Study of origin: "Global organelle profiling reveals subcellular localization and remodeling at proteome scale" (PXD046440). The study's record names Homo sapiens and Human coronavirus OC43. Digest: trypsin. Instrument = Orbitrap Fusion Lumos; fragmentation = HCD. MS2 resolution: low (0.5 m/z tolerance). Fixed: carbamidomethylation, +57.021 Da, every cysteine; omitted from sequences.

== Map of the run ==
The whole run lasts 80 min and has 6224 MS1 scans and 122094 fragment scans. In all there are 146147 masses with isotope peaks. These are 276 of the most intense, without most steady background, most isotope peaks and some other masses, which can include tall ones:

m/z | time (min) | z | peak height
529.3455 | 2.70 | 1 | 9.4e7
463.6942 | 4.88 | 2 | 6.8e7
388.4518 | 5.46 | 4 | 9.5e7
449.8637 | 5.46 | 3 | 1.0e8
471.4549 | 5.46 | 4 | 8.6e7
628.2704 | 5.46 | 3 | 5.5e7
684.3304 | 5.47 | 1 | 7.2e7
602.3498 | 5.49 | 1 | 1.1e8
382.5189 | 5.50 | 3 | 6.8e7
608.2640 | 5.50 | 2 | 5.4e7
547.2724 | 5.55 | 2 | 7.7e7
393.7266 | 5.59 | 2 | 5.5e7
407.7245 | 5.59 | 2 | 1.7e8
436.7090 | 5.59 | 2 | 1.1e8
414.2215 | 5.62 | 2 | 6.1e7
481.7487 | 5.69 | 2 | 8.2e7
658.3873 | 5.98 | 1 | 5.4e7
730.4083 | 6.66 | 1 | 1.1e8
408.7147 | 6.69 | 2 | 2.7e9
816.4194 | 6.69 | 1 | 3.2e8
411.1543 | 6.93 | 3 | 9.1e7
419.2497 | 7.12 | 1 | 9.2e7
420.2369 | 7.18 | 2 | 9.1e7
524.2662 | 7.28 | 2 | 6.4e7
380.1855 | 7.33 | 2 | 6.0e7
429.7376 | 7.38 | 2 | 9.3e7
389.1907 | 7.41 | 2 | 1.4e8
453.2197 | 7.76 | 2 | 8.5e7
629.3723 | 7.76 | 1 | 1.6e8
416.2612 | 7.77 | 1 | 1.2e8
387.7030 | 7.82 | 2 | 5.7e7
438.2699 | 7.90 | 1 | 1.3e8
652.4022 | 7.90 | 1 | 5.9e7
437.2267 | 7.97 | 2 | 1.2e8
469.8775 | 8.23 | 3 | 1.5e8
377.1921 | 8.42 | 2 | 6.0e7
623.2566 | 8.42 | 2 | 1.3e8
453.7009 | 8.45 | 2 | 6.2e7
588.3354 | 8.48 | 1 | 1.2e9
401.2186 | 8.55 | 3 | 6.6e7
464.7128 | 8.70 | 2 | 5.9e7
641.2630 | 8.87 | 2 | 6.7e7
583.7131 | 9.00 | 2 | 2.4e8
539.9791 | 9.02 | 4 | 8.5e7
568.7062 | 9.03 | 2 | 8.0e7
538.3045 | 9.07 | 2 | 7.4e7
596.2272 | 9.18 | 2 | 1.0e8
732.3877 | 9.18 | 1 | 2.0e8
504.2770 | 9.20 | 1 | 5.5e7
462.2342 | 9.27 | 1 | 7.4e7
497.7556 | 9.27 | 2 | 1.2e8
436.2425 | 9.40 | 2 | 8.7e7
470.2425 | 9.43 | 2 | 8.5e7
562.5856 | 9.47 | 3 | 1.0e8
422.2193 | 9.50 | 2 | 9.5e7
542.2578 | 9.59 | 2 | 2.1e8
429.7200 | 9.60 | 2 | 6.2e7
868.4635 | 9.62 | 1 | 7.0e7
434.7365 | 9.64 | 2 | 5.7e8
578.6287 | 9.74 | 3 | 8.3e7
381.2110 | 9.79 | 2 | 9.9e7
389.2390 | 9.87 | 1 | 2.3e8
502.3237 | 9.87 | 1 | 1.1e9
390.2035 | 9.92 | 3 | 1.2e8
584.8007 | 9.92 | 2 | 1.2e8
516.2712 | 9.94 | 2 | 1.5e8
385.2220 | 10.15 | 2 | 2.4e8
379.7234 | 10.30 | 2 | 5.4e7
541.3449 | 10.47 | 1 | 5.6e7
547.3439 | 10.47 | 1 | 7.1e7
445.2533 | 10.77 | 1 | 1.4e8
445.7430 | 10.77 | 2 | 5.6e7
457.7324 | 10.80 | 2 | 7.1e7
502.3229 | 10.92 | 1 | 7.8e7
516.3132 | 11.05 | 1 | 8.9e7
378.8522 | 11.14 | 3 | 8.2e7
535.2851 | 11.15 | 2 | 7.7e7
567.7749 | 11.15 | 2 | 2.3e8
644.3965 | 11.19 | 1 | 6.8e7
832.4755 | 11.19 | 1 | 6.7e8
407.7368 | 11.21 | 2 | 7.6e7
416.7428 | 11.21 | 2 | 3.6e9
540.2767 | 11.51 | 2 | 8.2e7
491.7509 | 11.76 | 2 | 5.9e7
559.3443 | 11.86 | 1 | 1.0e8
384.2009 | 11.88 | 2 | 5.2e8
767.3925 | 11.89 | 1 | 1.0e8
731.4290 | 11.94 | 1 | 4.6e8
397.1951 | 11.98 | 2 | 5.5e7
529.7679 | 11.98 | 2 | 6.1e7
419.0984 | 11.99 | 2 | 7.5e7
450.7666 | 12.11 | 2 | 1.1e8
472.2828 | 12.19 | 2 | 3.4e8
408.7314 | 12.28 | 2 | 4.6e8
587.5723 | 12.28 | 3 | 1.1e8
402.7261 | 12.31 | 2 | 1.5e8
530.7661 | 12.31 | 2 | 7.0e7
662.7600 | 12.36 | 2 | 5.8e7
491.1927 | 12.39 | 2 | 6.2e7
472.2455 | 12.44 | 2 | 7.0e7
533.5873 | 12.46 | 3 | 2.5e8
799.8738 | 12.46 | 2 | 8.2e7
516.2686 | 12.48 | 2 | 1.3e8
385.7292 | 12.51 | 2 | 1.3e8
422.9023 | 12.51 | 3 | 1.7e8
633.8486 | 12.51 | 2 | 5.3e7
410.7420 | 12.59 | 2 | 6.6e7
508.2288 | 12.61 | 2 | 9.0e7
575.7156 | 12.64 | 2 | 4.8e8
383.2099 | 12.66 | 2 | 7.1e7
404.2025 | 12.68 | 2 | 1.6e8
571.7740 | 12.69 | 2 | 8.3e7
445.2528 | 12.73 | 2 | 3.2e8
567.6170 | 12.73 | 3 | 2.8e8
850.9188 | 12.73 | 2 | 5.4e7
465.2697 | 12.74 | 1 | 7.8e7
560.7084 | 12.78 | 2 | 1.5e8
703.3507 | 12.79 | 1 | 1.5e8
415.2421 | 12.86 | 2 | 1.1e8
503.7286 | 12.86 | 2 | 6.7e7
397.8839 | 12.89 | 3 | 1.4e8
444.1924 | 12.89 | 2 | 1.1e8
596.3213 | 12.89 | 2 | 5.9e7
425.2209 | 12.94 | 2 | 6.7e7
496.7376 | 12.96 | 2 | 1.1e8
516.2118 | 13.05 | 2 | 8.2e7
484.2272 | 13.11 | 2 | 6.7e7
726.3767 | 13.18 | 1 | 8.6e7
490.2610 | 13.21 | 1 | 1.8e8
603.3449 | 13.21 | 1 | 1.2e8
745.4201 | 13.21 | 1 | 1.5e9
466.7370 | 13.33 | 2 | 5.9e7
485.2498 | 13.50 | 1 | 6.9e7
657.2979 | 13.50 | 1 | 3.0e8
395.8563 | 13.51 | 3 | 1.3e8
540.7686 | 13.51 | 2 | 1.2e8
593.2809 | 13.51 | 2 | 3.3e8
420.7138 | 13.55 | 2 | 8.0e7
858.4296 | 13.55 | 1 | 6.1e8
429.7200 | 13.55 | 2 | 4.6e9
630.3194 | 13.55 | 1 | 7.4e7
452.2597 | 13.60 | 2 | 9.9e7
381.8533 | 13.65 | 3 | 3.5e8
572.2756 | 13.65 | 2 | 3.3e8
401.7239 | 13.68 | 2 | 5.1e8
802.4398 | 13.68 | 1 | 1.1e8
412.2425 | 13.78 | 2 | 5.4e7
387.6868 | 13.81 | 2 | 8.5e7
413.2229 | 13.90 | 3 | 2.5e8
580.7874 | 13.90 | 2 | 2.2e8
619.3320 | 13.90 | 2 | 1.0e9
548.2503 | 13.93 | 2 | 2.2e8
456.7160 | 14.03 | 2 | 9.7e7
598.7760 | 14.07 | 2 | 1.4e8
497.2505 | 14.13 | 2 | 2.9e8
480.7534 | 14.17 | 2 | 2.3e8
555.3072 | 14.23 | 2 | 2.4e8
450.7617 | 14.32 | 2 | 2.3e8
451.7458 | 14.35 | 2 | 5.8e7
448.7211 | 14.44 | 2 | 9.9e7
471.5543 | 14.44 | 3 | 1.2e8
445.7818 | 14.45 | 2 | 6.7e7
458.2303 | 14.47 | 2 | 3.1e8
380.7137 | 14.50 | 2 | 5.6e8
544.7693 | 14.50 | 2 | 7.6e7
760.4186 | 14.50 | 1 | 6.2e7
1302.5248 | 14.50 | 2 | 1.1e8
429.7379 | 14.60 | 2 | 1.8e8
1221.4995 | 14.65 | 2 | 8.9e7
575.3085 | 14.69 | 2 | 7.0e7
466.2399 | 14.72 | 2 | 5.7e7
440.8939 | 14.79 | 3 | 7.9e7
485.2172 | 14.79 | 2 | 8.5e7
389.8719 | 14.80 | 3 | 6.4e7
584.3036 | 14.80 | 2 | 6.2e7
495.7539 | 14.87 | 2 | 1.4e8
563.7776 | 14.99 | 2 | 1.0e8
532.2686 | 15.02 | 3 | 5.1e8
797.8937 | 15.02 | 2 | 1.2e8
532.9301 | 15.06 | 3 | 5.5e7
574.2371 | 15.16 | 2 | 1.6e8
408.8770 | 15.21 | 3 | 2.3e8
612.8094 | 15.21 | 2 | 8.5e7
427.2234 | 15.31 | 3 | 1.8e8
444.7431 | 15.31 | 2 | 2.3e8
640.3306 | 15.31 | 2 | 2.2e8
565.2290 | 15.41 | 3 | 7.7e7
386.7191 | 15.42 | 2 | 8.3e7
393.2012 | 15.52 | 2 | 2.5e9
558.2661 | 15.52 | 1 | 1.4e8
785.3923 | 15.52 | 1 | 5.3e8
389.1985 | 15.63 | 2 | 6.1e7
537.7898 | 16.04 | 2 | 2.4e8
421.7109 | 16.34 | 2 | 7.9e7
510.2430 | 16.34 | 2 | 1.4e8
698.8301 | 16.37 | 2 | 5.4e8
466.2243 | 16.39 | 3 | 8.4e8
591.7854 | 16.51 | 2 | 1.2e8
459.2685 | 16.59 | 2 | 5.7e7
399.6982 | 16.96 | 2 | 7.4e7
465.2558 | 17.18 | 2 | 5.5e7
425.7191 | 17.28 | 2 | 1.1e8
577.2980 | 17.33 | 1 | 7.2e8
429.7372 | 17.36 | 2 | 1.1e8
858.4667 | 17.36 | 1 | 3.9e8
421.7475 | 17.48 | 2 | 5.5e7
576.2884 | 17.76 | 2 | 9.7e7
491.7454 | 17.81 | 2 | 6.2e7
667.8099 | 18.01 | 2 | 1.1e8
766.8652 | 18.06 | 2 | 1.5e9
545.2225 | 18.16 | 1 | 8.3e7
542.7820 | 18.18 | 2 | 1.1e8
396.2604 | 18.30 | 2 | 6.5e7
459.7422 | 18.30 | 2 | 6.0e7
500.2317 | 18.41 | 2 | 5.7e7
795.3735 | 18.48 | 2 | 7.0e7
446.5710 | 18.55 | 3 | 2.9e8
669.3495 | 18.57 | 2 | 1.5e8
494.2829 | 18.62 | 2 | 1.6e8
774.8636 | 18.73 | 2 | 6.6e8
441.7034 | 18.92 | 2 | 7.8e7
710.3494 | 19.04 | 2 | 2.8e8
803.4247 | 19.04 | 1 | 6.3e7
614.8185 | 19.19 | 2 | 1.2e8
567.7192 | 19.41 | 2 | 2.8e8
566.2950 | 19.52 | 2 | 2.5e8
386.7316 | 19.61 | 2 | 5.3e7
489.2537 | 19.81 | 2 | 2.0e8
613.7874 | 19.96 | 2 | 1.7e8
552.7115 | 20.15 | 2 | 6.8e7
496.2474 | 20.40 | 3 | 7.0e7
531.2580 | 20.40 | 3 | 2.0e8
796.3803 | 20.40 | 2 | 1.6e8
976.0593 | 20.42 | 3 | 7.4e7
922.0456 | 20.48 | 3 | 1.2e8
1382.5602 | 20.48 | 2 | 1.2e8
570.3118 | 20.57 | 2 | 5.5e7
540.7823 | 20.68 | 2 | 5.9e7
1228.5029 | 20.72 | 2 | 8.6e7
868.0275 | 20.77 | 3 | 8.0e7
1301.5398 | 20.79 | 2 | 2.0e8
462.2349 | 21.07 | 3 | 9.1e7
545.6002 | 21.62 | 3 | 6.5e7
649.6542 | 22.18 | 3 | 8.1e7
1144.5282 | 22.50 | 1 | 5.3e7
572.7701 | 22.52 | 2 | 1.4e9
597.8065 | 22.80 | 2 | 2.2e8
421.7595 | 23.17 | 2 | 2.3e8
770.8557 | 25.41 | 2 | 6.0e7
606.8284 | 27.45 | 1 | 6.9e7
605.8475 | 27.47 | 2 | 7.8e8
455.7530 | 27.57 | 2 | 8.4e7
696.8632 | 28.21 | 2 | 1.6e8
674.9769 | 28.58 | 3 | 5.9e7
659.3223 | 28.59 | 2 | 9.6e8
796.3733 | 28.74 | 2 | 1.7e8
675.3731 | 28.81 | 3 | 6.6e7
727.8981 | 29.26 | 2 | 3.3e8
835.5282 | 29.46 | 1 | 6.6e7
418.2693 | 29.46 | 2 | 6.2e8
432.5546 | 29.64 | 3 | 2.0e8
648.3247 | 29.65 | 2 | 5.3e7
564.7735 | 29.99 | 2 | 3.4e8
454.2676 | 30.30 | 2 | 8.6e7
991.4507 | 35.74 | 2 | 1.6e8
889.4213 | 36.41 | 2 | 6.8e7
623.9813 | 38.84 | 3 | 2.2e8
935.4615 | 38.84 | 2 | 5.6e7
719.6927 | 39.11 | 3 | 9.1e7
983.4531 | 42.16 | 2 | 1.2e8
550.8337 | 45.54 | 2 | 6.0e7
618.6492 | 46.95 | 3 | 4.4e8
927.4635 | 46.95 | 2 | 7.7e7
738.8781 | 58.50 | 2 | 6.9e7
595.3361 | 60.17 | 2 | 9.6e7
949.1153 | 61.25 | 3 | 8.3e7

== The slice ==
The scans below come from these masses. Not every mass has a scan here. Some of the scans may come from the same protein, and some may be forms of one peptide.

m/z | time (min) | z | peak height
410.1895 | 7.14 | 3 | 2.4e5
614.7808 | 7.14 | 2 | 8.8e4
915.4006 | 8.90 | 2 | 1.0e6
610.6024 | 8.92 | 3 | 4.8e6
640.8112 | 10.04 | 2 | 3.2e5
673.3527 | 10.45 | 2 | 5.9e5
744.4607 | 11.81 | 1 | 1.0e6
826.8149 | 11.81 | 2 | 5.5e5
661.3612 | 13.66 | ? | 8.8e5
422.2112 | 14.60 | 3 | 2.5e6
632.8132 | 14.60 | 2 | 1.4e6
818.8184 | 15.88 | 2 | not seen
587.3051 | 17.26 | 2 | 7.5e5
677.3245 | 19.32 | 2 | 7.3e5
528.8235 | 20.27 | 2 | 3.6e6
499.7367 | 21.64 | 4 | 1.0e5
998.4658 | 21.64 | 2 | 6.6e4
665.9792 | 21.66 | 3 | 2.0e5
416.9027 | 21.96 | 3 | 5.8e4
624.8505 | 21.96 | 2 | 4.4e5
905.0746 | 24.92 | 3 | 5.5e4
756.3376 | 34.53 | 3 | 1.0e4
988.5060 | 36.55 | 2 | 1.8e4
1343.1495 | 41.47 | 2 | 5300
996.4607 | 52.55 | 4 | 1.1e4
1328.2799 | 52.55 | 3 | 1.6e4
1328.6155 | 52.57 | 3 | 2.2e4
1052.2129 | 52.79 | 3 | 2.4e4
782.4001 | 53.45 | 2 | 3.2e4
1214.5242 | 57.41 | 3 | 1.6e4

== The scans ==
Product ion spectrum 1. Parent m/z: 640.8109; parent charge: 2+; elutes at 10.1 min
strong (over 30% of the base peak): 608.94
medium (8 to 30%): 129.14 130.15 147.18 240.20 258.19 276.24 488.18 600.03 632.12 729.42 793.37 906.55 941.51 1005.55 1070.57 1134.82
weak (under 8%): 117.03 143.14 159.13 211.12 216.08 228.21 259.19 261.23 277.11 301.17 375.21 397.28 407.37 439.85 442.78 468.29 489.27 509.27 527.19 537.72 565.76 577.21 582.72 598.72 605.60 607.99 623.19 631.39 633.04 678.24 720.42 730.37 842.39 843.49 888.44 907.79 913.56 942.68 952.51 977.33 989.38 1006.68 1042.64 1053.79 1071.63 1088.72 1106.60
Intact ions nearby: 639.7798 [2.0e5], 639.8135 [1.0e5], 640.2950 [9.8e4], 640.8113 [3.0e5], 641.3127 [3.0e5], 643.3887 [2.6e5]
Peak identities:
| m/z | ion |
|---|---|
| 147.18 | y1 +K |
| 276.24 | y2 +E |
| 488.18 | y4 +LV |
| 159.13 | b2 +AS |
| 678.24 | b6 |
| 793.37 | b7 +D |
| 906.55 | b8 +L |
| 1005.55 | b9 +V |
| 129.14 | y1-H2O |
| 258.19 | y2-H2O |
| 228.21 | b3-H2O |
| 1106.60 | a10 |
| 632.12 | precursor-H2O²⁺ |
| 489.27 | y4+i |
| 1006.68 | b9+i |
Candidate: ASSM(+15.99)REDLVEK
Match confidence: confident, 99%
From: Pericentriolar material 1 protein (PCM1, Q15154)

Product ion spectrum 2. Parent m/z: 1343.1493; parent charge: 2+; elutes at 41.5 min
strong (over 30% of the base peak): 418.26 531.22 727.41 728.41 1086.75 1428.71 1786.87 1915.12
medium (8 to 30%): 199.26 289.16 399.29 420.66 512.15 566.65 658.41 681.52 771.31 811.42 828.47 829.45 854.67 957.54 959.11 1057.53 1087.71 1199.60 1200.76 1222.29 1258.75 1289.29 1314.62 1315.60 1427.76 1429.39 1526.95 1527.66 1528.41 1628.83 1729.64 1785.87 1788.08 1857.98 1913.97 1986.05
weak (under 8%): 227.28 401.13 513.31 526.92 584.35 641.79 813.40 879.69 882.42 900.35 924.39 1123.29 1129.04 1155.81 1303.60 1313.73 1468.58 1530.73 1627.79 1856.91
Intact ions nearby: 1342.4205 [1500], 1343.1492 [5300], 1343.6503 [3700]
Peak identities:
| m/z | ion |
|---|---|
| 289.16 | y2 +NR |
| 418.26 | y3 +E |
| 531.22 | y4 +I |
| 727.41 | y6 +PV |
| 957.54 | y8 +ET |
| 1086.75 | y9 +E |
| 1199.60 | y10 +L |
| 1313.73 | y11 +N |
| 1428.71 | y12 +N(+0.98) |
| 1527.66 | y13 +V |
| 1628.83 | y14 +T |
| 1786.87 | y16 +GT |
| 1857.98 | y17 +A |
| 1915.12 | y18 +G |
| 1986.05 | y19 +A |
| 227.28 | b2 +II |
| 771.31 | b8 |
| 1057.53 | b12 |
| 401.13 | y3-NH3 |
| 811.42 | y7-NH3 |
| 882.42 | b10-NH3 |
| 1468.58 | b16-H2O |
| 199.26 | a2 |
| 828.47 | y7 or b9 |
| 728.41 | y6+i |
| 1087.71 | y9+i |
Candidate: IIEDGDGAGAGTTVN(+0.98)NLEETPVIENR
Match confidence: doubtful, 35%
Could also be: IIEDGDGAGAGTTVNN(+0.98)LEETPVIENR [doubtful, 30%]; IIEDGDGAGAGTTVNNLEETPVIENR picked at isotope +1 [doubtful, 25%]
From: Pericentriolar material 1 protein (PCM1, Q15154)

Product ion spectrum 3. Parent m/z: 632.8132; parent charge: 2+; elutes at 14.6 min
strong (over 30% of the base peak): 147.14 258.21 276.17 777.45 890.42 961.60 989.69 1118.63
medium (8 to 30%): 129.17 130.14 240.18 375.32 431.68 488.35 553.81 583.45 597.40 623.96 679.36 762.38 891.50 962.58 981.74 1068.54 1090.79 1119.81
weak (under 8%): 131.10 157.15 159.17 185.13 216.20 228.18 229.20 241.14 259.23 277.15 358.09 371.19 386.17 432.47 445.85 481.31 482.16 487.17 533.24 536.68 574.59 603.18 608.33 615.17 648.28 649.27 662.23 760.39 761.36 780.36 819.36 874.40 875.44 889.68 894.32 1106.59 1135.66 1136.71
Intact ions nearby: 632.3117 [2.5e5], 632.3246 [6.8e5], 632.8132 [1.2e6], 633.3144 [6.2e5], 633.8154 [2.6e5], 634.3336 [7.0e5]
Compared with scan 1, the neutral mass is about 16.00 Da lighter. The peaks in common include that scan's b2, y1, y2 and y4. Moved by the same mass: that scan's b6 to 662.23, b7 to 777.45, b8 to 890.42, b9 to 989.69.
Peak identities:
| m/z | ion |
|---|---|
| 147.14 | y1 +K |
| 276.17 | y2 +E |
| 375.32 | y3 +V |
| 488.35 | y4 +L |
| 1106.59 | y9 |
| 553.81 | y9²⁺ |
| 597.40 | y10²⁺ +S |
| 159.17 | b2 +AS |
| 533.24 | b5 +SMR |
| 662.23 | b6 +E |
| 777.45 | b7 +D |
| 890.42 | b8 +L |
| 989.69 | b9 +V |
| 1118.63 | b10 +E |
| 129.17 | y1-H2O |
| 228.18 | b3-H2O |
| 760.39 | b7-NH3 |
| 258.21 | y2-H2O or b5-H2O²⁺ |
| 623.96 | precursor-H2O²⁺ |
| 891.50 | b8+i |
| 1119.81 | b10+i |
Candidate: ASSMREDLVEK
Match confidence: confident, 99%
From: Pericentriolar material 1 protein (PCM1, Q15154)

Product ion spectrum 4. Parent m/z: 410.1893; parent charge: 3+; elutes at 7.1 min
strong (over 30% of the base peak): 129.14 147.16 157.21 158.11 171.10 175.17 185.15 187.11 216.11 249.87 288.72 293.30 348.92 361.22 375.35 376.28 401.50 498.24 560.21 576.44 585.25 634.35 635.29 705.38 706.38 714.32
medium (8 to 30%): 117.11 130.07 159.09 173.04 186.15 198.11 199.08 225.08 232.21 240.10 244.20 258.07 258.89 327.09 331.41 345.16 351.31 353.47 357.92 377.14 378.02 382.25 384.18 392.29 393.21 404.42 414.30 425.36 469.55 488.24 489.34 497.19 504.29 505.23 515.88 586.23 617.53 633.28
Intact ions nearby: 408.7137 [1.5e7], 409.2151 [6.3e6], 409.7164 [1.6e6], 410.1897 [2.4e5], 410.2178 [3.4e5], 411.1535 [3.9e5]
Peak identities:
| m/z | ion |
|---|---|
| 175.17 | y1 +R |
| 361.22 | y3 +AD |
| 498.24 | y4 +H |
| 585.25 | y5 +S |
| 293.30 | y5²⁺ |
| 714.32 | y6 +E |
| 357.92 | y6²⁺ |
| 414.30 | y7²⁺ +L |
| 216.11 | b2 +QS |
| 258.07 | b5²⁺ +GEL |
| 198.11 | b2-H2O |
| 199.08 | b2-NH3 |
| 384.18 | b4-H2O |
| 497.19 | b5-H2O |
| 404.42 | precursor-H2O³⁺ |
| 586.23 | y5+i |
Candidate: QSGELESHADR
Match confidence: confident, 99%
From: Centrosomal protein of 68 kDa (CEP68, Q76N32)

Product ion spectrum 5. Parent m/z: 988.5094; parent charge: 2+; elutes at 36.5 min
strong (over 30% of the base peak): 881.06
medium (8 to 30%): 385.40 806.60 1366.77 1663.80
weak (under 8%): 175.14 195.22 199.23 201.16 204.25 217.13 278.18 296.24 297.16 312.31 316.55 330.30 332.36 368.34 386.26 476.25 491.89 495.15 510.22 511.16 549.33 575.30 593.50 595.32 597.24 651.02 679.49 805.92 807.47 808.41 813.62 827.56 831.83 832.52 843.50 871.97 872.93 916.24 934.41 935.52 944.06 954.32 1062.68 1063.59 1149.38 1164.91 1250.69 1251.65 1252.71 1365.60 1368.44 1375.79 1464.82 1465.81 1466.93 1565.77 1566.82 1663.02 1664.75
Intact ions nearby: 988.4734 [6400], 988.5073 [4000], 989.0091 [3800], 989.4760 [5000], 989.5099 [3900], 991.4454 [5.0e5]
Peak identities:
| m/z | ion |
|---|---|
| 175.14 | y1 +R |
| 385.40 | y3 +PL |
| 595.32 | y5 +PL |
| 806.60 | y7 +PN |
| 934.41 | y8 +Q |
| 1062.68 | y9 +Q |
| 1365.60 | y12 +DST |
| 1464.82 | y13 +V |
| 1663.02 | y15 +PT |
| 296.24 | b3-H2O |
| 386.26 | y3+i |
| 1465.81 | y13+i |
Candidate: ESPPTVDSTQQPNPLPLR
Match confidence: confident, 99%
From: Pericentriolar material 1 protein (PCM1, Q15154)

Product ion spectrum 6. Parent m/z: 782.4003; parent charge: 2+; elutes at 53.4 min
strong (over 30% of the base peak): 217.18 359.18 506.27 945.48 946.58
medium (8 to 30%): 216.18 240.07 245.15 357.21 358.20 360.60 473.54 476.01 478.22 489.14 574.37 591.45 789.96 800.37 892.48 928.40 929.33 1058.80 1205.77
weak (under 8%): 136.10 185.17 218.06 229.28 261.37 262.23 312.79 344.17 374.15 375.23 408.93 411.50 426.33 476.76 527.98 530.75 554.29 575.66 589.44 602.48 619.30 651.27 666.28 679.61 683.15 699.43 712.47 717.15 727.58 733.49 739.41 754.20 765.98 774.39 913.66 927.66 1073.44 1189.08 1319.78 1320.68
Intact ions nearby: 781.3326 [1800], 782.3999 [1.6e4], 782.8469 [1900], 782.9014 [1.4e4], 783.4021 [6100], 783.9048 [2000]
Peak identities:
| m/z | ion |
|---|---|
| 589.44 | y5 |
| 945.48 | y8 +PMQ |
| 473.54 | y8²⁺ |
| 1205.77 | y10 +FL |
| 1319.78 | y11 +N |
| 245.15 | b2 +PF |
| 359.18 | b3 +N |
| 506.27 | b4 +F |
| 619.30 | b5 +L |
| 344.17 | y3-H2O |
| 928.40 | y8-NH3 |
| 489.14 | b4-NH3 |
| 217.18 | a2 |
| 478.22 | a4 |
| 591.45 | a5 |
| 946.58 | y8+i |
| 1320.68 | y11+i |
Candidate: PFNFLPMQINTNK
Match confidence: confident, 98%
From: Pericentriolar material 1 protein (PCM1, Q15154)

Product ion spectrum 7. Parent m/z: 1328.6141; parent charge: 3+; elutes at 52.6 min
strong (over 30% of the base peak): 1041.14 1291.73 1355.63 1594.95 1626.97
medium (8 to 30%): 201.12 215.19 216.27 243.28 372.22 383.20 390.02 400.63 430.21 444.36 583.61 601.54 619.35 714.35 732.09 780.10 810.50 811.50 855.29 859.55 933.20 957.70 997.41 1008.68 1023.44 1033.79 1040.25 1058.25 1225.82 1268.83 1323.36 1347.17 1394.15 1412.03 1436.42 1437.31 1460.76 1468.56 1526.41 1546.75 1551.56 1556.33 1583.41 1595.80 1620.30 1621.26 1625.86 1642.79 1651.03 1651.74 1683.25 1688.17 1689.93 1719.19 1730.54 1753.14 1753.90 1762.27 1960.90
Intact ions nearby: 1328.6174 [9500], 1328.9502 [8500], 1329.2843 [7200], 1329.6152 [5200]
Peak identities:
| m/z | ion |
|---|---|
| 997.41 | y18²⁺ |
| 1041.14 | y19²⁺ +S |
| 1291.73 | y23²⁺ |
| 1355.63 | y24²⁺ +Q |
| 1412.03 | y25²⁺ +L |
| 1468.56 | y26²⁺ +L |
| 1526.41 | y27²⁺ +D |
| 1583.41 | y28²⁺ +N |
| 1626.97 | y29²⁺ +S |
| 1683.25 | y30²⁺ +L |
| 1719.19 | y31²⁺ +A |
| 1762.27 | y32²⁺ +S |
| 243.28 | b2 +EL |
| 390.02 | b3 +F |
| 619.35 | b6 +ASA |
| 1546.75 | y14-NH3 |
| 372.22 | b3-H2O |
| 714.35 | b7-H2O |
| 215.19 | a2 |
| 933.20 | y17²⁺ or b9 |
Candidate: ELFASALSNDLLQNCQVSEEDGRGEPAM(+15.99)ESSQ(+0.98)IVSR
Match confidence: doubtful, 25%
Could also be: ELFASALSNDLLQNCQ(+0.98)VSEEDGRGEPAM(+15.99)ESSQIVSR [doubtful, 5%]
Localization is not certain.
From: Pericentriolar material 1 protein (PCM1, Q15154), if the peptide is right

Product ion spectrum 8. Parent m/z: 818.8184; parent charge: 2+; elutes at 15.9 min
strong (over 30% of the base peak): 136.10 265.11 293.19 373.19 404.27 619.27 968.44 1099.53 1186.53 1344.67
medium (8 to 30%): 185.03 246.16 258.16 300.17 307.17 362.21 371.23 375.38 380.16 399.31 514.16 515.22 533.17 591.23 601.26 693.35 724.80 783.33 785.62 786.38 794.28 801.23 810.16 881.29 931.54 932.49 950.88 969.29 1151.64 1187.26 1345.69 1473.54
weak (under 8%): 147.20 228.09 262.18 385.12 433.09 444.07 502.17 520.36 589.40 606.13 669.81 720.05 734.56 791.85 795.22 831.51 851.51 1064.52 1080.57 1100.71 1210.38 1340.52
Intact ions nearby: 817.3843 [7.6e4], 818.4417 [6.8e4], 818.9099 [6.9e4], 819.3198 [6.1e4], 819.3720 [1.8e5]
Peak identities:
| m/z | ion |
|---|---|
| 147.20 | y1 +K |
| 307.17 | y2 +C |
| 404.27 | y3 +P |
| 533.17 | y4 +E |
| 693.35 | y5 +C |
| 794.28 | y6 +T |
| 881.29 | y7 +S |
| 968.44 | y8 +S |
| 1099.53 | y9 +M |
| 1186.53 | y10 +S |
| 1344.67 | y12 +SA |
| 1473.54 | y13 +E |
| 293.19 | b2 +YE |
| 380.16 | b3 +S |
| 362.21 | b3-H2O |
| 433.09 | b4-H2O |
| 520.36 | b5-H2O |
| 265.11 | a2 |
| 810.16 | precursor-H2O²⁺ |
| 795.22 | y6+i |
| 969.29 | y8+i |
| 1100.71 | y9+i |
| 1345.69 | y12+i |
Candidate: YESASMSSTCEPCK
Match confidence: confident, 99%
From: Pericentriolar material 1 protein (PCM1, Q15154)

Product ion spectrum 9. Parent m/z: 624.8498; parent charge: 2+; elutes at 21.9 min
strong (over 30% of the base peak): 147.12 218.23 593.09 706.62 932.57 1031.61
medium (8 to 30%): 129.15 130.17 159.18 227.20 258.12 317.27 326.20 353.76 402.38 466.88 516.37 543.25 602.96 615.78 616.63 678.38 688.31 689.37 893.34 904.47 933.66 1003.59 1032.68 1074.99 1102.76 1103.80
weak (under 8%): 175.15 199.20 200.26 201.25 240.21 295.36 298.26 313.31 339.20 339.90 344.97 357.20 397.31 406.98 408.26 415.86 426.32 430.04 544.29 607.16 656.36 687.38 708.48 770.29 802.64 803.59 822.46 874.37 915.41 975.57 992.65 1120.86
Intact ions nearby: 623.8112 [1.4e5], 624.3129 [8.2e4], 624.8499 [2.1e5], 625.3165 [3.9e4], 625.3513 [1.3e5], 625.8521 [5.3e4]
Peak identities:
| m/z | ion |
|---|---|
| 147.12 | y1 +K |
| 218.23 | y2 +A |
| 317.27 | y3 +V |
| 543.25 | y5 +PE |
| 656.36 | y6 +L |
| 258.12 | b2 +RT |
| 593.09 | b5 +ATY |
| 706.62 | b6 +L |
| 353.76 | b6²⁺ |
| 932.57 | b8 +PE |
| 466.88 | b8²⁺ |
| 1031.61 | b9 +V |
| 516.37 | b9²⁺ |
| 1102.76 | b10 +A |
| 200.26 | y2-H2O |
| 802.64 | y7-NH3 |
| 240.21 | b2-H2O |
| 688.31 | b6-H2O |
| 915.41 | b8-NH3 |
| 1003.59 | a9 |
| 129.15 | a1 or y1-H2O |
| 402.38 | a4 or b7²⁺ |
| 615.78 | precursor-H2O²⁺ |
| 544.29 | y5+i |
| 933.66 | b8+i |
| 1032.68 | b9+i |
| 1103.80 | b10+i |
Candidate: RTATYLPEVAK
Match confidence: confident, 99%
From: AMMECR1-like protein (AMMECR1L, Q6DCA0) (or a close relative)

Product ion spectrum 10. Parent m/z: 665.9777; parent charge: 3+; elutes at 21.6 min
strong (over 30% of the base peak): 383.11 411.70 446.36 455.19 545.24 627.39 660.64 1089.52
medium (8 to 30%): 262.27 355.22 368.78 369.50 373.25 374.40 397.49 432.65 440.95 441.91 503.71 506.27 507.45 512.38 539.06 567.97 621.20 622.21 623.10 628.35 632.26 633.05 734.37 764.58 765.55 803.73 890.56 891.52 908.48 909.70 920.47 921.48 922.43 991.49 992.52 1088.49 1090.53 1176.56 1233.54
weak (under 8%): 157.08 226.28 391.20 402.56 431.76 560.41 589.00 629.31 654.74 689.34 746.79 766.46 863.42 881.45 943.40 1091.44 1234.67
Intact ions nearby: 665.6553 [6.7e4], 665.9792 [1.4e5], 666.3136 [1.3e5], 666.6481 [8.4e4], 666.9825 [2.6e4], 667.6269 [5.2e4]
Peak identities:
| m/z | ion |
|---|---|
| 262.27 | y2 +DK |
| 391.20 | y3 +E |
| 506.27 | y4 +D |
| 621.20 | y5 +D |
| 734.37 | y6 +I |
| 863.42 | y7 +E |
| 920.47 | y8 +G |
| 991.49 | y9 +A |
| 1088.49 | y10 +P |
| 545.24 | y10²⁺ |
| 512.38 | b4 |
| 627.39 | b5 +D |
| 764.58 | b6 +H |
| 383.11 | b6²⁺ |
| 411.70 | b7²⁺ +G |
| 908.48 | b8 +S |
| 455.19 | b8²⁺ |
| 503.71 | b9²⁺ +P |
| 539.06 | b10²⁺ +A |
| 632.26 | b12²⁺ +GE |
| 803.73 | b15²⁺ +IDD |
| 373.25 | y3-H2O |
| 890.56 | b8-H2O |
| 623.10 | b12-H2O²⁺ |
| 765.55 | b6+i |
Candidate: RILEDHGSPAGEIDDEDK
Match confidence: confident, 99%
From: Pericentriolar material 1 protein (PCM1, Q15154)

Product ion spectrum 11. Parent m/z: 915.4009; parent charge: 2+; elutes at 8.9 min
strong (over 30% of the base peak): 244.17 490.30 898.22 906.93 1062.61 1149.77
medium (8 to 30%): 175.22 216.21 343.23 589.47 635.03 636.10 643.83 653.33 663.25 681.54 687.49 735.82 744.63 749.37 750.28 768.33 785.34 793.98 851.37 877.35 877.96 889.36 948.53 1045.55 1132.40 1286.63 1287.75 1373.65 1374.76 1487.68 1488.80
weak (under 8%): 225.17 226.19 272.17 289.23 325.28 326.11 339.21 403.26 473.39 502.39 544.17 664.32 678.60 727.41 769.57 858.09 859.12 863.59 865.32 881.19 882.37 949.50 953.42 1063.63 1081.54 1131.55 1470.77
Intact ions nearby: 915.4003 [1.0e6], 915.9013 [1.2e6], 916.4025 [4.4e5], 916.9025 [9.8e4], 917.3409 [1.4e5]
Peak identities:
| m/z | ion |
|---|---|
| 175.22 | y1 +R |
| 289.23 | y2 +N |
| 403.26 | y3 +N |
| 490.30 | y4 +S |
| 589.47 | y5 +V |
| 749.37 | y6 +C |
| 877.35 | y7 +Q |
| 948.53 | y8 +A |
| 1062.61 | y9 +N |
| 1149.77 | y10 +S |
| 1286.63 | y11 +H |
| 643.83 | y11²⁺ |
| 1373.65 | y12 +S |
| 687.49 | y12²⁺ |
| 1487.68 | y13 +N |
| 744.63 | y13²⁺ |
| 793.98 | y14²⁺ +V |
| 244.17 | b2 +NE |
| 343.23 | b3 +V |
| 544.17 | b5 +NS |
| 681.54 | b6 +H |
| 768.33 | b7 +S |
| 882.37 | b8 +N |
| 953.42 | b9 +A |
| 1081.54 | b10 +Q |
| 272.17 | y2-NH3 |
| 473.39 | y4-NH3 |
| 1045.55 | y9-NH3 |
| 1131.55 | y10-H2O |
| 635.03 | y11-H2O²⁺ |
| 1470.77 | y13-NH3 |
| 325.28 | b3-H2O |
| 326.11 | b3-NH3 |
| 663.25 | b6-H2O |
| 865.32 | b8-NH3 |
| 216.21 | a2 |
| 653.33 | a6 |
| 949.50 | y8+i |
| 1287.75 | y11+i |
| 1374.76 | y12+i |
| 1488.80 | y13+i |
Candidate: NEVNSHSNAQCVSNNR
Match confidence: confident, 99%
From: Pericentriolar material 1 protein (PCM1, Q15154)

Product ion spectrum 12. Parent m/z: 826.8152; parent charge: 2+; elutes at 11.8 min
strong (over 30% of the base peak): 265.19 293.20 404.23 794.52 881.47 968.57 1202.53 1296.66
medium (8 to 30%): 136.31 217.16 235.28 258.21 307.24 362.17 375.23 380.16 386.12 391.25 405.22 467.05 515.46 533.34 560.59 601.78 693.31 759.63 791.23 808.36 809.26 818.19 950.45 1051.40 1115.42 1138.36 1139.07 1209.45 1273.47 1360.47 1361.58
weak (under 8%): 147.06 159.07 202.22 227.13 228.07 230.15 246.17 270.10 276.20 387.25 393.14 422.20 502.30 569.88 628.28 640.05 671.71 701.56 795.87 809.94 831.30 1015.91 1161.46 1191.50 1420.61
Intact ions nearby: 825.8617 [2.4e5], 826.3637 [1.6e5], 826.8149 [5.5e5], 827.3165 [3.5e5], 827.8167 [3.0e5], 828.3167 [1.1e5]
Relative to scan 8, the neutral mass is about 15.99 Da heavier. Recurring here: scan 8's y1, y2, y3, y4, y5, y6, y7 and y8. Shifted by that mass: that scan's y9 to 1115.42, y10 to 1202.53, y12 to 1360.47.
Peak identities:
| m/z | ion |
|---|---|
| 147.06 | y1 +K |
| 307.24 | y2 +C |
| 404.23 | y3 +P |
| 533.34 | y4 +E |
| 693.31 | y5 +C |
| 794.52 | y6 +T |
| 881.47 | y7 +S |
| 968.57 | y8 +S |
| 1115.42 | y9 +M(+15.99) |
| 1202.53 | y10 +S |
| 601.78 | y10²⁺ |
| 1273.47 | y11 +A |
| 1360.47 | y12 +S |
| 293.20 | b2 +YE |
| 380.16 | b3 +S |
| 950.45 | y8-H2O |
| 628.28 | y11-H2O²⁺ |
| 276.20 | b2-NH3 |
| 362.17 | b3-H2O |
| 265.19 | a2 |
| 831.30 | a8 |
| 818.19 | precursor-H2O²⁺ |
| 405.22 | y3+i |
| 1361.58 | y12+i |
Candidate: YESASM(+15.99)SSTCEPCK
Match confidence: confident, 99%
From: Pericentriolar material 1 protein (PCM1, Q15154)

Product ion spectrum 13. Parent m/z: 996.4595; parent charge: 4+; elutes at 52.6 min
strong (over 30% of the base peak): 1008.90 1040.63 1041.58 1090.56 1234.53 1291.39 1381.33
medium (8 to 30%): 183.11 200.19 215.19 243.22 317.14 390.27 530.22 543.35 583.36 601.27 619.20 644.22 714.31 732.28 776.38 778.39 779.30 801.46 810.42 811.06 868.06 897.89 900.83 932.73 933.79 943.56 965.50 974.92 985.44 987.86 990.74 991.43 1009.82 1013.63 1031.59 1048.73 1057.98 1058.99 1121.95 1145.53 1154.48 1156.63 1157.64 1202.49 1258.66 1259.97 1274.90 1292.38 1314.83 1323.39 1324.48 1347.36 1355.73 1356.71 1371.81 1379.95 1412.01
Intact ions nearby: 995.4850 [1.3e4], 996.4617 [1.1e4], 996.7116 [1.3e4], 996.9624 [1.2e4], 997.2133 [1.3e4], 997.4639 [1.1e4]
Peak identities:
| m/z | ion |
|---|---|
| 776.38 | y7 |
| 810.42 | y15²⁺ |
| 868.06 | y16²⁺ +D |
| 932.73 | y17²⁺ +E |
| 1040.63 | y19²⁺ +SE |
| 1154.48 | y21²⁺ +QV |
| 1234.53 | y22²⁺ +C |
| 1291.39 | y23²⁺ +N |
| 1412.01 | y25²⁺ +LQ |
| 243.22 | b2 +EL |
| 390.27 | b3 +F |
| 619.20 | b6 +ASA |
| 732.28 | b7 +L |
| 1048.73 | b10 +SND |
| 1274.90 | b12 +LL |
| 601.27 | b6-H2O |
| 801.46 | b8-H2O |
| 215.19 | a2 |
| 1031.59 | b10-NH3 or y19-H2O²⁺ |
Candidate: ELFASALSNDLLQNCQVSEEDGRGEPAM(+15.99)ESSQIVSR
Match confidence: fairly confident, 90%
From: Pericentriolar material 1 protein (PCM1, Q15154)

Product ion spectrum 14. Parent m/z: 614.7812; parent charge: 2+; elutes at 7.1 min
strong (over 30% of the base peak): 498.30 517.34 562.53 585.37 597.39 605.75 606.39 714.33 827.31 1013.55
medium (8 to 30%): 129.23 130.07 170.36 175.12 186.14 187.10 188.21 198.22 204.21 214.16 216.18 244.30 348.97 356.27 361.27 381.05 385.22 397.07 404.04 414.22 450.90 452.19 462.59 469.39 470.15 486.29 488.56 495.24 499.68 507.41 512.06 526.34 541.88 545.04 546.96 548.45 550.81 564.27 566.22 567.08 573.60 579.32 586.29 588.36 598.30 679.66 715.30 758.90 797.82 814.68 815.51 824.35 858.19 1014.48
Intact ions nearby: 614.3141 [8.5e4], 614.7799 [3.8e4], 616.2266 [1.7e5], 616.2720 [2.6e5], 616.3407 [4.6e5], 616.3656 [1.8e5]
Same neutral mass as scan 4, at another charge and at about the same time. Recurring here: scan 4's b2, y1, y3, y4, y5, y6 and y7²⁺.
Peak identities:
| m/z | ion |
|---|---|
| 175.12 | y1 +R |
| 361.27 | y3 +AD |
| 498.30 | y4 +H |
| 585.37 | y5 +S |
| 714.33 | y6 +E |
| 827.31 | y7 +L |
| 414.22 | y7²⁺ |
| 1013.55 | y9 +GE |
| 507.41 | y9²⁺ |
| 550.81 | y10²⁺ +S |
| 216.18 | b2 +QS |
| 198.22 | b2-H2O |
| 385.22 | b4-NH3 |
| 605.75 | precursor-H2O²⁺ |
| 586.29 | y5+i |
| 715.30 | y6+i |
| 1014.48 | y9+i |
Candidate: QSGELESHADR
Match confidence: confident, 99%
From: Centrosomal protein of 68 kDa (CEP68, Q76N32)

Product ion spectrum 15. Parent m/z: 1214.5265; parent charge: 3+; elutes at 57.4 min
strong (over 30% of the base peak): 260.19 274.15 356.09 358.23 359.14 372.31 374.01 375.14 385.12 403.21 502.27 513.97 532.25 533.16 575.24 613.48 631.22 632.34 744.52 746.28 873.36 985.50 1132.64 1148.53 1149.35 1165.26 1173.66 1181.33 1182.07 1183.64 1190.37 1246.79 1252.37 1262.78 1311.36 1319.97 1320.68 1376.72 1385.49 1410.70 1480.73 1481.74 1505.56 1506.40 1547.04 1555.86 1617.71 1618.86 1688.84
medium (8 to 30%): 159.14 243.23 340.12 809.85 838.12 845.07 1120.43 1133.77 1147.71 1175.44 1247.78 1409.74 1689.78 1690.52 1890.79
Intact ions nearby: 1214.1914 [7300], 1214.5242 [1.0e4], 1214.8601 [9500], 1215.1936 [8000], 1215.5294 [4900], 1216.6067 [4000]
Peak identities:
| m/z | ion |
|---|---|
| 260.19 | y2 +LK |
| 359.14 | y3 +V |
| 575.24 | y5 +SE |
| 1147.71 | y9 |
| 1262.78 | y10 +D |
| 1409.74 | y11 +F |
| 1480.73 | y12 +A |
| 1617.71 | y13 +H |
| 809.85 | y13²⁺ |
| 1688.84 | y14 +A |
| 845.07 | y14²⁺ |
| 1890.79 | y16 +SD |
| 1246.79 | y21²⁺ |
| 1319.97 | y22²⁺ +F |
| 1505.56 | y25²⁺ +NQE |
| 274.15 | b3 +TGD |
| 403.21 | b4 +E |
| 532.25 | b5 +E |
| 631.22 | b6 +V |
| 873.36 | b8 +NQ |
| 1149.35 | b10 +EF |
| 243.23 | y2-NH3 |
| 385.12 | b4-H2O |
| 1190.37 | y20²⁺ or b21²⁺ |
| 1376.72 | b24²⁺ or b12 |
| 533.16 | b5+i |
| 632.34 | b6+i |
| 1481.74 | y12+i |
| 1618.86 | y13+i |
| 1689.78 | y14+i |
Candidate: TGDEEVNQEFINMNESDAHAFDEEWQSEVLK picked at isotope +1
Match confidence: tentative, 60%
Could also be: TGDEEVN(+0.98)QEFINMNESDAHAFDEEWQSEVLK [doubtful, 10%]; TGDEEVNQEFINMN(+0.98)ESDAHAFDEEWQSEVLK [doubtful, 5%]; TGDEEVNQEFIN(+0.98)MNESDAHAFDEEWQSEVLK [doubtful, 5%]
From: Myeloid leukemia factor 1 (MLF1, P58340)

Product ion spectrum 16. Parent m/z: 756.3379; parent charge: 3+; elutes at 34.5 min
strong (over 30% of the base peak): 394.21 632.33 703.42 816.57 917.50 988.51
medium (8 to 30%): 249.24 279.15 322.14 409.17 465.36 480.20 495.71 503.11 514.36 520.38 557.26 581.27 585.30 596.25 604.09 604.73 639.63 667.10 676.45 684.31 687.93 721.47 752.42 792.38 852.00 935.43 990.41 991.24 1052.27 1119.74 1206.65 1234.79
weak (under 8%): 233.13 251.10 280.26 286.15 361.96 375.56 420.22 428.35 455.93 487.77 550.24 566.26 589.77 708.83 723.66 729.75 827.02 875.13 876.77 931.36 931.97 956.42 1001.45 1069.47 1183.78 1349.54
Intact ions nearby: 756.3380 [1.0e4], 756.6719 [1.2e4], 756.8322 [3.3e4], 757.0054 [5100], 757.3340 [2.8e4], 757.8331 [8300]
Peak identities:
| m/z | ion |
|---|---|
| 520.38 | y4 |
| 990.41 | y8 |
| 792.38 | y14²⁺ |
| 249.24 | b2 +(-17.03)-QH |
| 409.17 | b3 +C |
| 684.31 | b5 +FQ |
| 428.35 | b7²⁺ +NG |
| 956.42 | b8 +T |
| 1069.47 | b9 +L |
| 1206.65 | b10 +H |
| 604.09 | b10²⁺ |
| 639.63 | b11²⁺ +A |
| 687.93 | b12²⁺ +P |
| 931.36 | b16²⁺ |
| 721.47 | b18³⁺ +HY |
| 251.10 | y2-H2O |
| 991.24 | y8+i |
Candidate: (-17.03)-QHCFQNGTLHAPPLYNHYS
Match confidence: confident, 99%
From: AMMECR1-like protein (AMMECR1L, Q6DCA0)

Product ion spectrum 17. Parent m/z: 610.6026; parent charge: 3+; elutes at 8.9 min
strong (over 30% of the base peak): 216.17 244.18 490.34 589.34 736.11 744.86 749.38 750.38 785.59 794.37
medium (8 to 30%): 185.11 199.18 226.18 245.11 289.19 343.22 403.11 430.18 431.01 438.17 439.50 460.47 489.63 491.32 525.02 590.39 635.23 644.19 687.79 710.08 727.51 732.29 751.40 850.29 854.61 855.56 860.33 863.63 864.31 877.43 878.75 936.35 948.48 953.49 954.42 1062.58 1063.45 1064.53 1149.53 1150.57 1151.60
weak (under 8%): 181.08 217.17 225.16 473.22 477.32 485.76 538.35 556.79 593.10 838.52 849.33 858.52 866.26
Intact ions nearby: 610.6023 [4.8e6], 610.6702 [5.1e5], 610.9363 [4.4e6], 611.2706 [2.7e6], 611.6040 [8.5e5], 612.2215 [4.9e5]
The same neutral mass as scan 11, in a different charge state and at about the same time. Shared peaks include scan 11's y5, y6, y7, y8, y9, y10, y11²⁺ and y12²⁺.
Peak identities:
| m/z | ion |
|---|---|
| 289.19 | y2 +NR |
| 403.11 | y3 +N |
| 490.34 | y4 +S |
| 589.34 | y5 +V |
| 749.38 | y6 +C |
| 877.43 | y7 +Q |
| 439.50 | y7²⁺ |
| 948.48 | y8 +A |
| 1062.58 | y9 +N |
| 1149.53 | y10 +S |
| 644.19 | y11²⁺ +H |
| 687.79 | y12²⁺ +S |
| 858.52 | y15²⁺ +EVN |
| 244.18 | b2 +NE |
| 343.22 | b3 +V |
| 953.49 | b9 |
| 477.32 | b9²⁺ |
| 473.22 | y4-NH3 |
| 849.33 | y15-H2O²⁺ |
| 226.18 | b2-H2O |
| 1063.45 | b10-H2O |
| 216.17 | a2 |
| 491.32 | y4+i |
| 590.39 | y5+i |
| 750.38 | y6+i |
| 954.42 | b9+i |
Candidate: NEVNSHSNAQCVSNNR
Match confidence: confident, 99%
From: Pericentriolar material 1 protein (PCM1, Q15154)

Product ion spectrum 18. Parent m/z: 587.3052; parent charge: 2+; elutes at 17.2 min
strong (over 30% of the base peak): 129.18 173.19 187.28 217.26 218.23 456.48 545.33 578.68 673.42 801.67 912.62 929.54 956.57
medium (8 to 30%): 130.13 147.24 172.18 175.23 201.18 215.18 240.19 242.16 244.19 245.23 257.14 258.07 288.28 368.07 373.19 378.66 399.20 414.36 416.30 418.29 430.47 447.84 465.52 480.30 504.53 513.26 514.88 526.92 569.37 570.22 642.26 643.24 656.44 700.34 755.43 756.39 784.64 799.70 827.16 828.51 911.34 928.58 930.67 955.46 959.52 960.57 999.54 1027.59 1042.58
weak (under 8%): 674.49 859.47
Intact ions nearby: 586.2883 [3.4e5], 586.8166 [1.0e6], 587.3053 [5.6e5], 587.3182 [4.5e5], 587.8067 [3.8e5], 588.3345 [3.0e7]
Peak identities:
| m/z | ion |
|---|---|
| 175.23 | y1 +R |
| 288.28 | y2 +L |
| 416.30 | y3 +Q |
| 545.33 | y4 +E |
| 673.42 | y5 +Q |
| 801.67 | y6 +Q |
| 929.54 | y7 +Q |
| 465.52 | y7²⁺ |
| 1042.58 | y8 +L |
| 245.23 | b2 +ML |
| 373.19 | b3 +Q |
| 999.54 | b8 |
| 217.26 | a2 |
| 578.68 | precursor-H2O²⁺ |
| 674.49 | y5+i |
| 930.67 | y7+i |
Candidate: MLQQQEQLR
Match confidence: confident, 99%
From: Pericentriolar material 1 protein (PCM1, Q15154)

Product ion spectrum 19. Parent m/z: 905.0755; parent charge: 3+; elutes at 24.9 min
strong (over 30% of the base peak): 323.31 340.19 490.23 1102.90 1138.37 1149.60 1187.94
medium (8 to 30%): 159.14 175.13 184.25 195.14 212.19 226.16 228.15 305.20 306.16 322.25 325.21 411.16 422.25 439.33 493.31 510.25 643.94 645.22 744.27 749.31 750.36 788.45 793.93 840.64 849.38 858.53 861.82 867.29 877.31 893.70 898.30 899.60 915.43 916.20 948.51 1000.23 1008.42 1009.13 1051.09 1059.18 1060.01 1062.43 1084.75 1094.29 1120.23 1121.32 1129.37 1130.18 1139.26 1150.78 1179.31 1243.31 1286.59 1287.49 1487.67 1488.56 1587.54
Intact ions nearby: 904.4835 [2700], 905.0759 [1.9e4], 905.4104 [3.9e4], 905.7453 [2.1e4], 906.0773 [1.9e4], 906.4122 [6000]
Relative to scan 11, this peptide measures about 883.42 Da heavier. The peaks in common include scan 11's y8, y9, y10, y11, y11²⁺, y13, y13²⁺ and y14²⁺.
Peak identities:
| m/z | ion |
|---|---|
| 175.13 | y1 +R |
| 490.23 | y4 +SNN |
| 749.31 | y6 +CV |
| 877.31 | y7 +Q |
| 948.51 | y8 +A |
| 1062.43 | y9 +N |
| 1149.60 | y10 +S |
| 1286.59 | y11 +H |
| 643.94 | y11²⁺ |
| 1487.67 | y13 +NS |
| 744.27 | y13²⁺ |
| 793.93 | y14²⁺ +V |
| 858.53 | y15²⁺ +E |
| 915.43 | y16²⁺ +N |
| 1008.42 | y17²⁺ +W |
| 1059.18 | y18²⁺ +T |
| 1102.90 | y19²⁺ +S |
| 1138.37 | y20²⁺ +A |
| 1187.94 | y21²⁺ +V |
| 212.19 | b2 +NP |
| 340.19 | b3 +Q |
| 510.25 | b5 +VA |
| 849.38 | y15-H2O²⁺ |
| 195.14 | b2-NH3 |
| 322.25 | b3-H2O |
| 422.25 | b4-NH3 |
| 493.31 | b5-NH3 |
| 439.33 | b4 or y7²⁺ |
| 867.29 | y23³⁺ or b8-NH3 |
| 159.14 | W immonium |
| 750.36 | y6+i |
| 1150.78 | y10+i |
| 1488.56 | y13+i |
Candidate: NPQVASTWNEVNSHSNAQCVSNNR
Match confidence: confident, 99%
From: Pericentriolar material 1 protein (PCM1, Q15154)

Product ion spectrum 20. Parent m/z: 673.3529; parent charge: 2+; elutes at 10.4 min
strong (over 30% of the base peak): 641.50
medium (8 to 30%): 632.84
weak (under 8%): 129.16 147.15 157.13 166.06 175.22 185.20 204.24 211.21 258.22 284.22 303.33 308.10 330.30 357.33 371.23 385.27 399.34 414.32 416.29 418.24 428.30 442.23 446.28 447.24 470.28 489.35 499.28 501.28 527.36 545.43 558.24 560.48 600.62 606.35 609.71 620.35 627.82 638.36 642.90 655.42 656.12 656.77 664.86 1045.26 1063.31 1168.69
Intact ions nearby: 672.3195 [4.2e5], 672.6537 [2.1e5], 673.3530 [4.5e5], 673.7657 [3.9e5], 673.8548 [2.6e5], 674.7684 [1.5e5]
Peak identities:
| m/z | ion |
|---|---|
| 175.22 | y1 +R |
Candidate: RM(+15.99)LQQQEQLR
Match confidence: leaning, 75%
Could also be: QQQLEEMRKR [doubtful, 10%]
More than one sequence is compatible with the scan.
From: Pericentriolar material 1 protein (PCM1, Q15154), if the peptide is right

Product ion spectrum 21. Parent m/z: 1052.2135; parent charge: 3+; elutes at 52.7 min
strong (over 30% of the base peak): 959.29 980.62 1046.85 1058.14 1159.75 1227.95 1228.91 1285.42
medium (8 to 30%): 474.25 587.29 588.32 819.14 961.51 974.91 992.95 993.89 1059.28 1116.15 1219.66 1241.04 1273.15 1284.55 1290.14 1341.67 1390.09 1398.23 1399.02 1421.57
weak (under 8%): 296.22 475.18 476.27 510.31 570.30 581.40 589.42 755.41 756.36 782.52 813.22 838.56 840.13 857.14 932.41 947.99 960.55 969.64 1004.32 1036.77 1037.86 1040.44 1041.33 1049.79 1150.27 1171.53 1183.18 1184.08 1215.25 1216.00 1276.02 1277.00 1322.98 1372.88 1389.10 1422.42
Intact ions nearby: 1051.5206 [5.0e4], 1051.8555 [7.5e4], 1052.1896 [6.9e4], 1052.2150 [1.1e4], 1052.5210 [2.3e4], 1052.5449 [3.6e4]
Peak identities: no ion series assigned
Candidate: not identified

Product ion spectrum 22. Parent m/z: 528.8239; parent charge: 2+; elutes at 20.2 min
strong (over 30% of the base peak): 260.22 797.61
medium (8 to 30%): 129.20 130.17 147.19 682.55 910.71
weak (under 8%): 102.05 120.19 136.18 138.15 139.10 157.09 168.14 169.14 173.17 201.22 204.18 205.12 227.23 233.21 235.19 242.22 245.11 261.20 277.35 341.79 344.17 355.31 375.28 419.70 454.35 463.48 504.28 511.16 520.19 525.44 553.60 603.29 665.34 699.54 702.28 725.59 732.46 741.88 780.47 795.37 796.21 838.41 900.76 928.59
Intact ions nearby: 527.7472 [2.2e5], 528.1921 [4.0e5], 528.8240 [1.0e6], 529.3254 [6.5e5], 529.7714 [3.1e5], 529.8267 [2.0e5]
Peak identities:
| m/z | ion |
|---|---|
| 147.19 | y1 +K |
| 260.22 | y2 +I |
| 375.28 | y3 +D |
| 504.28 | y4 +E |
| 454.35 | b4 |
| 553.60 | b5 +V |
| 682.55 | b6 +E |
| 797.61 | b7 +D |
| 910.71 | b8 +I |
| 242.22 | y2-H2O |
| 780.47 | b7-NH3 |
| 129.20 | a1 or y1-H2O |
Candidate: RVVVVEDIK
Match confidence: confident, 99%
From: Transcription elongation factor A N-terminal and central domain-containing protein 2 (TCEANC2, Q96MN5)

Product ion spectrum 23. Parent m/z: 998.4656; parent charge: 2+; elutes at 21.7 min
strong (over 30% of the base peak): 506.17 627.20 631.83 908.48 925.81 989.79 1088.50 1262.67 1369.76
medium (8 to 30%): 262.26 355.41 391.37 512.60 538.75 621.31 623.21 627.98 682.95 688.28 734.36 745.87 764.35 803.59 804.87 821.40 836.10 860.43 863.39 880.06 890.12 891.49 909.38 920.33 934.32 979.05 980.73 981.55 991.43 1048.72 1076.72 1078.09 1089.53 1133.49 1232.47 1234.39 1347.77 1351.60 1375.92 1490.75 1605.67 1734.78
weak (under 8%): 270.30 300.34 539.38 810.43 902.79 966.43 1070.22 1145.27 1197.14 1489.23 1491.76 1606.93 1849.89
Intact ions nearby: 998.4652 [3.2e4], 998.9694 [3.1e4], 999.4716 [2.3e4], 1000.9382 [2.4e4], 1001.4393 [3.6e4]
Same neutral mass as scan 10, in a different charge state and at about the same time. Shared peaks include scan 10's y3, y4, y5, y6, y7, y8, y9 and y10.
Peak identities:
| m/z | ion |
|---|---|
| 262.26 | y2 +DK |
| 391.37 | y3 +E |
| 506.17 | y4 +D |
| 621.31 | y5 +D |
| 734.36 | y6 +I |
| 863.39 | y7 +E |
| 920.33 | y8 +G |
| 991.43 | y9 +A |
| 1088.50 | y10 +P |
| 1232.47 | y12 +GS |
| 1369.76 | y13 +H |
| 270.30 | b2 +RI |
| 627.20 | b5 +LED |
| 764.35 | b6 +H |
| 821.40 | b7 +G |
| 908.48 | b8 +S |
| 1076.72 | b10 +PA |
| 1133.49 | b11 +G |
| 1262.67 | b12 +E |
| 631.83 | b12²⁺ |
| 1375.92 | b13 +I |
| 1490.75 | b14 +D |
| 745.87 | b14²⁺ |
| 1605.67 | b15 +D |
| 1734.78 | b16 +E |
| 1849.89 | b17 +D |
| 925.81 | b17²⁺ |
| 1351.60 | y13-H2O |
| 891.49 | b8-NH3 |
| 355.41 | a3 |
| 1347.77 | a13 |
| 803.59 | b15²⁺ or b7-H2O |
| 989.79 | precursor-H2O²⁺ |
| 909.38 | b8+i |
| 1089.53 | y10+i |
| 1491.76 | b14+i |
Candidate: RILEDHGSPAGEIDDEDK
Match confidence: confident, 99%
From: Pericentriolar material 1 protein (PCM1, Q15154)

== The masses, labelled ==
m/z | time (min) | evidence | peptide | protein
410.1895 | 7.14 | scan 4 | QSGELESHADR | CEP68
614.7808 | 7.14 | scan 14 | QSGELESHADR | CEP68
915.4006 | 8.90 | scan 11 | NEVNSHSNAQCVSNNR | PCM1
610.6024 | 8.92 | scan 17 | NEVNSHSNAQCVSNNR | PCM1
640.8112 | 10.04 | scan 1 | ASSM(+15.99)REDLVEK | PCM1
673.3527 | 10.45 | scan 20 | RM(+15.99)LQQQEQLR (uncertain) | PCM1, if the peptide is right
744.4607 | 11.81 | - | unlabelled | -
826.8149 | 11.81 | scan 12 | YESASM(+15.99)SSTCEPCK | PCM1
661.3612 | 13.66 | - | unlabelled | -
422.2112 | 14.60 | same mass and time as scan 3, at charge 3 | ASSMREDLVEK | PCM1
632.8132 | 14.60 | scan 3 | ASSMREDLVEK | PCM1
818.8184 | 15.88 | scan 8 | YESASMSSTCEPCK | PCM1
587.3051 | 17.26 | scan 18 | MLQQQEQLR | PCM1
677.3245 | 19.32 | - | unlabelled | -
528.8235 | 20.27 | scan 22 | RVVVVEDIK | TCEANC2
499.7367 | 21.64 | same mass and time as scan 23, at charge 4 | RILEDHGSPAGEIDDEDK | PCM1
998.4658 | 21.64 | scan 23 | RILEDHGSPAGEIDDEDK | PCM1
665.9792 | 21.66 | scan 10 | RILEDHGSPAGEIDDEDK | PCM1
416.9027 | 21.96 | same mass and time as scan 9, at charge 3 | RTATYLPEVAK | AMMECR1L (or a close relative)
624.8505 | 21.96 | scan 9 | RTATYLPEVAK | AMMECR1L (or a close relative)
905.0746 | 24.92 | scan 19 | NPQVASTWNEVNSHSNAQCVSNNR | PCM1
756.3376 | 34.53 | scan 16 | (-17.03)-QHCFQNGTLHAPPLYNHYS | AMMECR1L
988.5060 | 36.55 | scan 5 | ESPPTVDSTQQPNPLPLR | PCM1
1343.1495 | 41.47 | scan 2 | IIEDGDGAGAGTTVN(+0.98)NLEETPVIENR (modification uncertain) | PCM1
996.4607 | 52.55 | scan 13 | ELFASALSNDLLQNCQVSEEDGRGEPAM(+15.99)ESSQIVSR | PCM1
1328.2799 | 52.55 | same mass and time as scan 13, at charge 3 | ELFASALSNDLLQNCQVSEEDGRGEPAM(+15.99)ESSQIVSR | PCM1
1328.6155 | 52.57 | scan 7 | ELFASALSNDLLQNCQVSEEDGRGEPAM(+15.99)ESSQ(+0.98)IVSR (only a guess) | PCM1, if the peptide is right
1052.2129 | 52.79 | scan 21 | unlabelled | -
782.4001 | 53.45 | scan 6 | PFNFLPMQINTNK | PCM1
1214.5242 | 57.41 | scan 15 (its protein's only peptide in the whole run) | TGDEEVNQEFINMNESDAHAFDEEWQSEVLK picked at isotope +1 (modification uncertain) | MLF1 (rests on one peptide)

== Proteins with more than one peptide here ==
- Scans 1, 2, 3, 5, 6, 8, 10, 11, 12, 13, 17, 18, 19 and 23: 10 peptides of Pericentriolar material 1 protein (PCM1, Q15154). These scans cover residues 140-152, 173-208, 219-229, 286-294, 550-573, 1316-1329, 1546-1571, 1723-1740 and 1890-1907 of its 2024 residues. Scans 7 and 20 may belong here too.
- Scans 9 and 16: 2 peptides of AMMECR1-like protein (AMMECR1L, Q6DCA0). These scans cover residues 229-239 and 292-310 of its 310 residues. 1 of the peptides could also come from a close relative.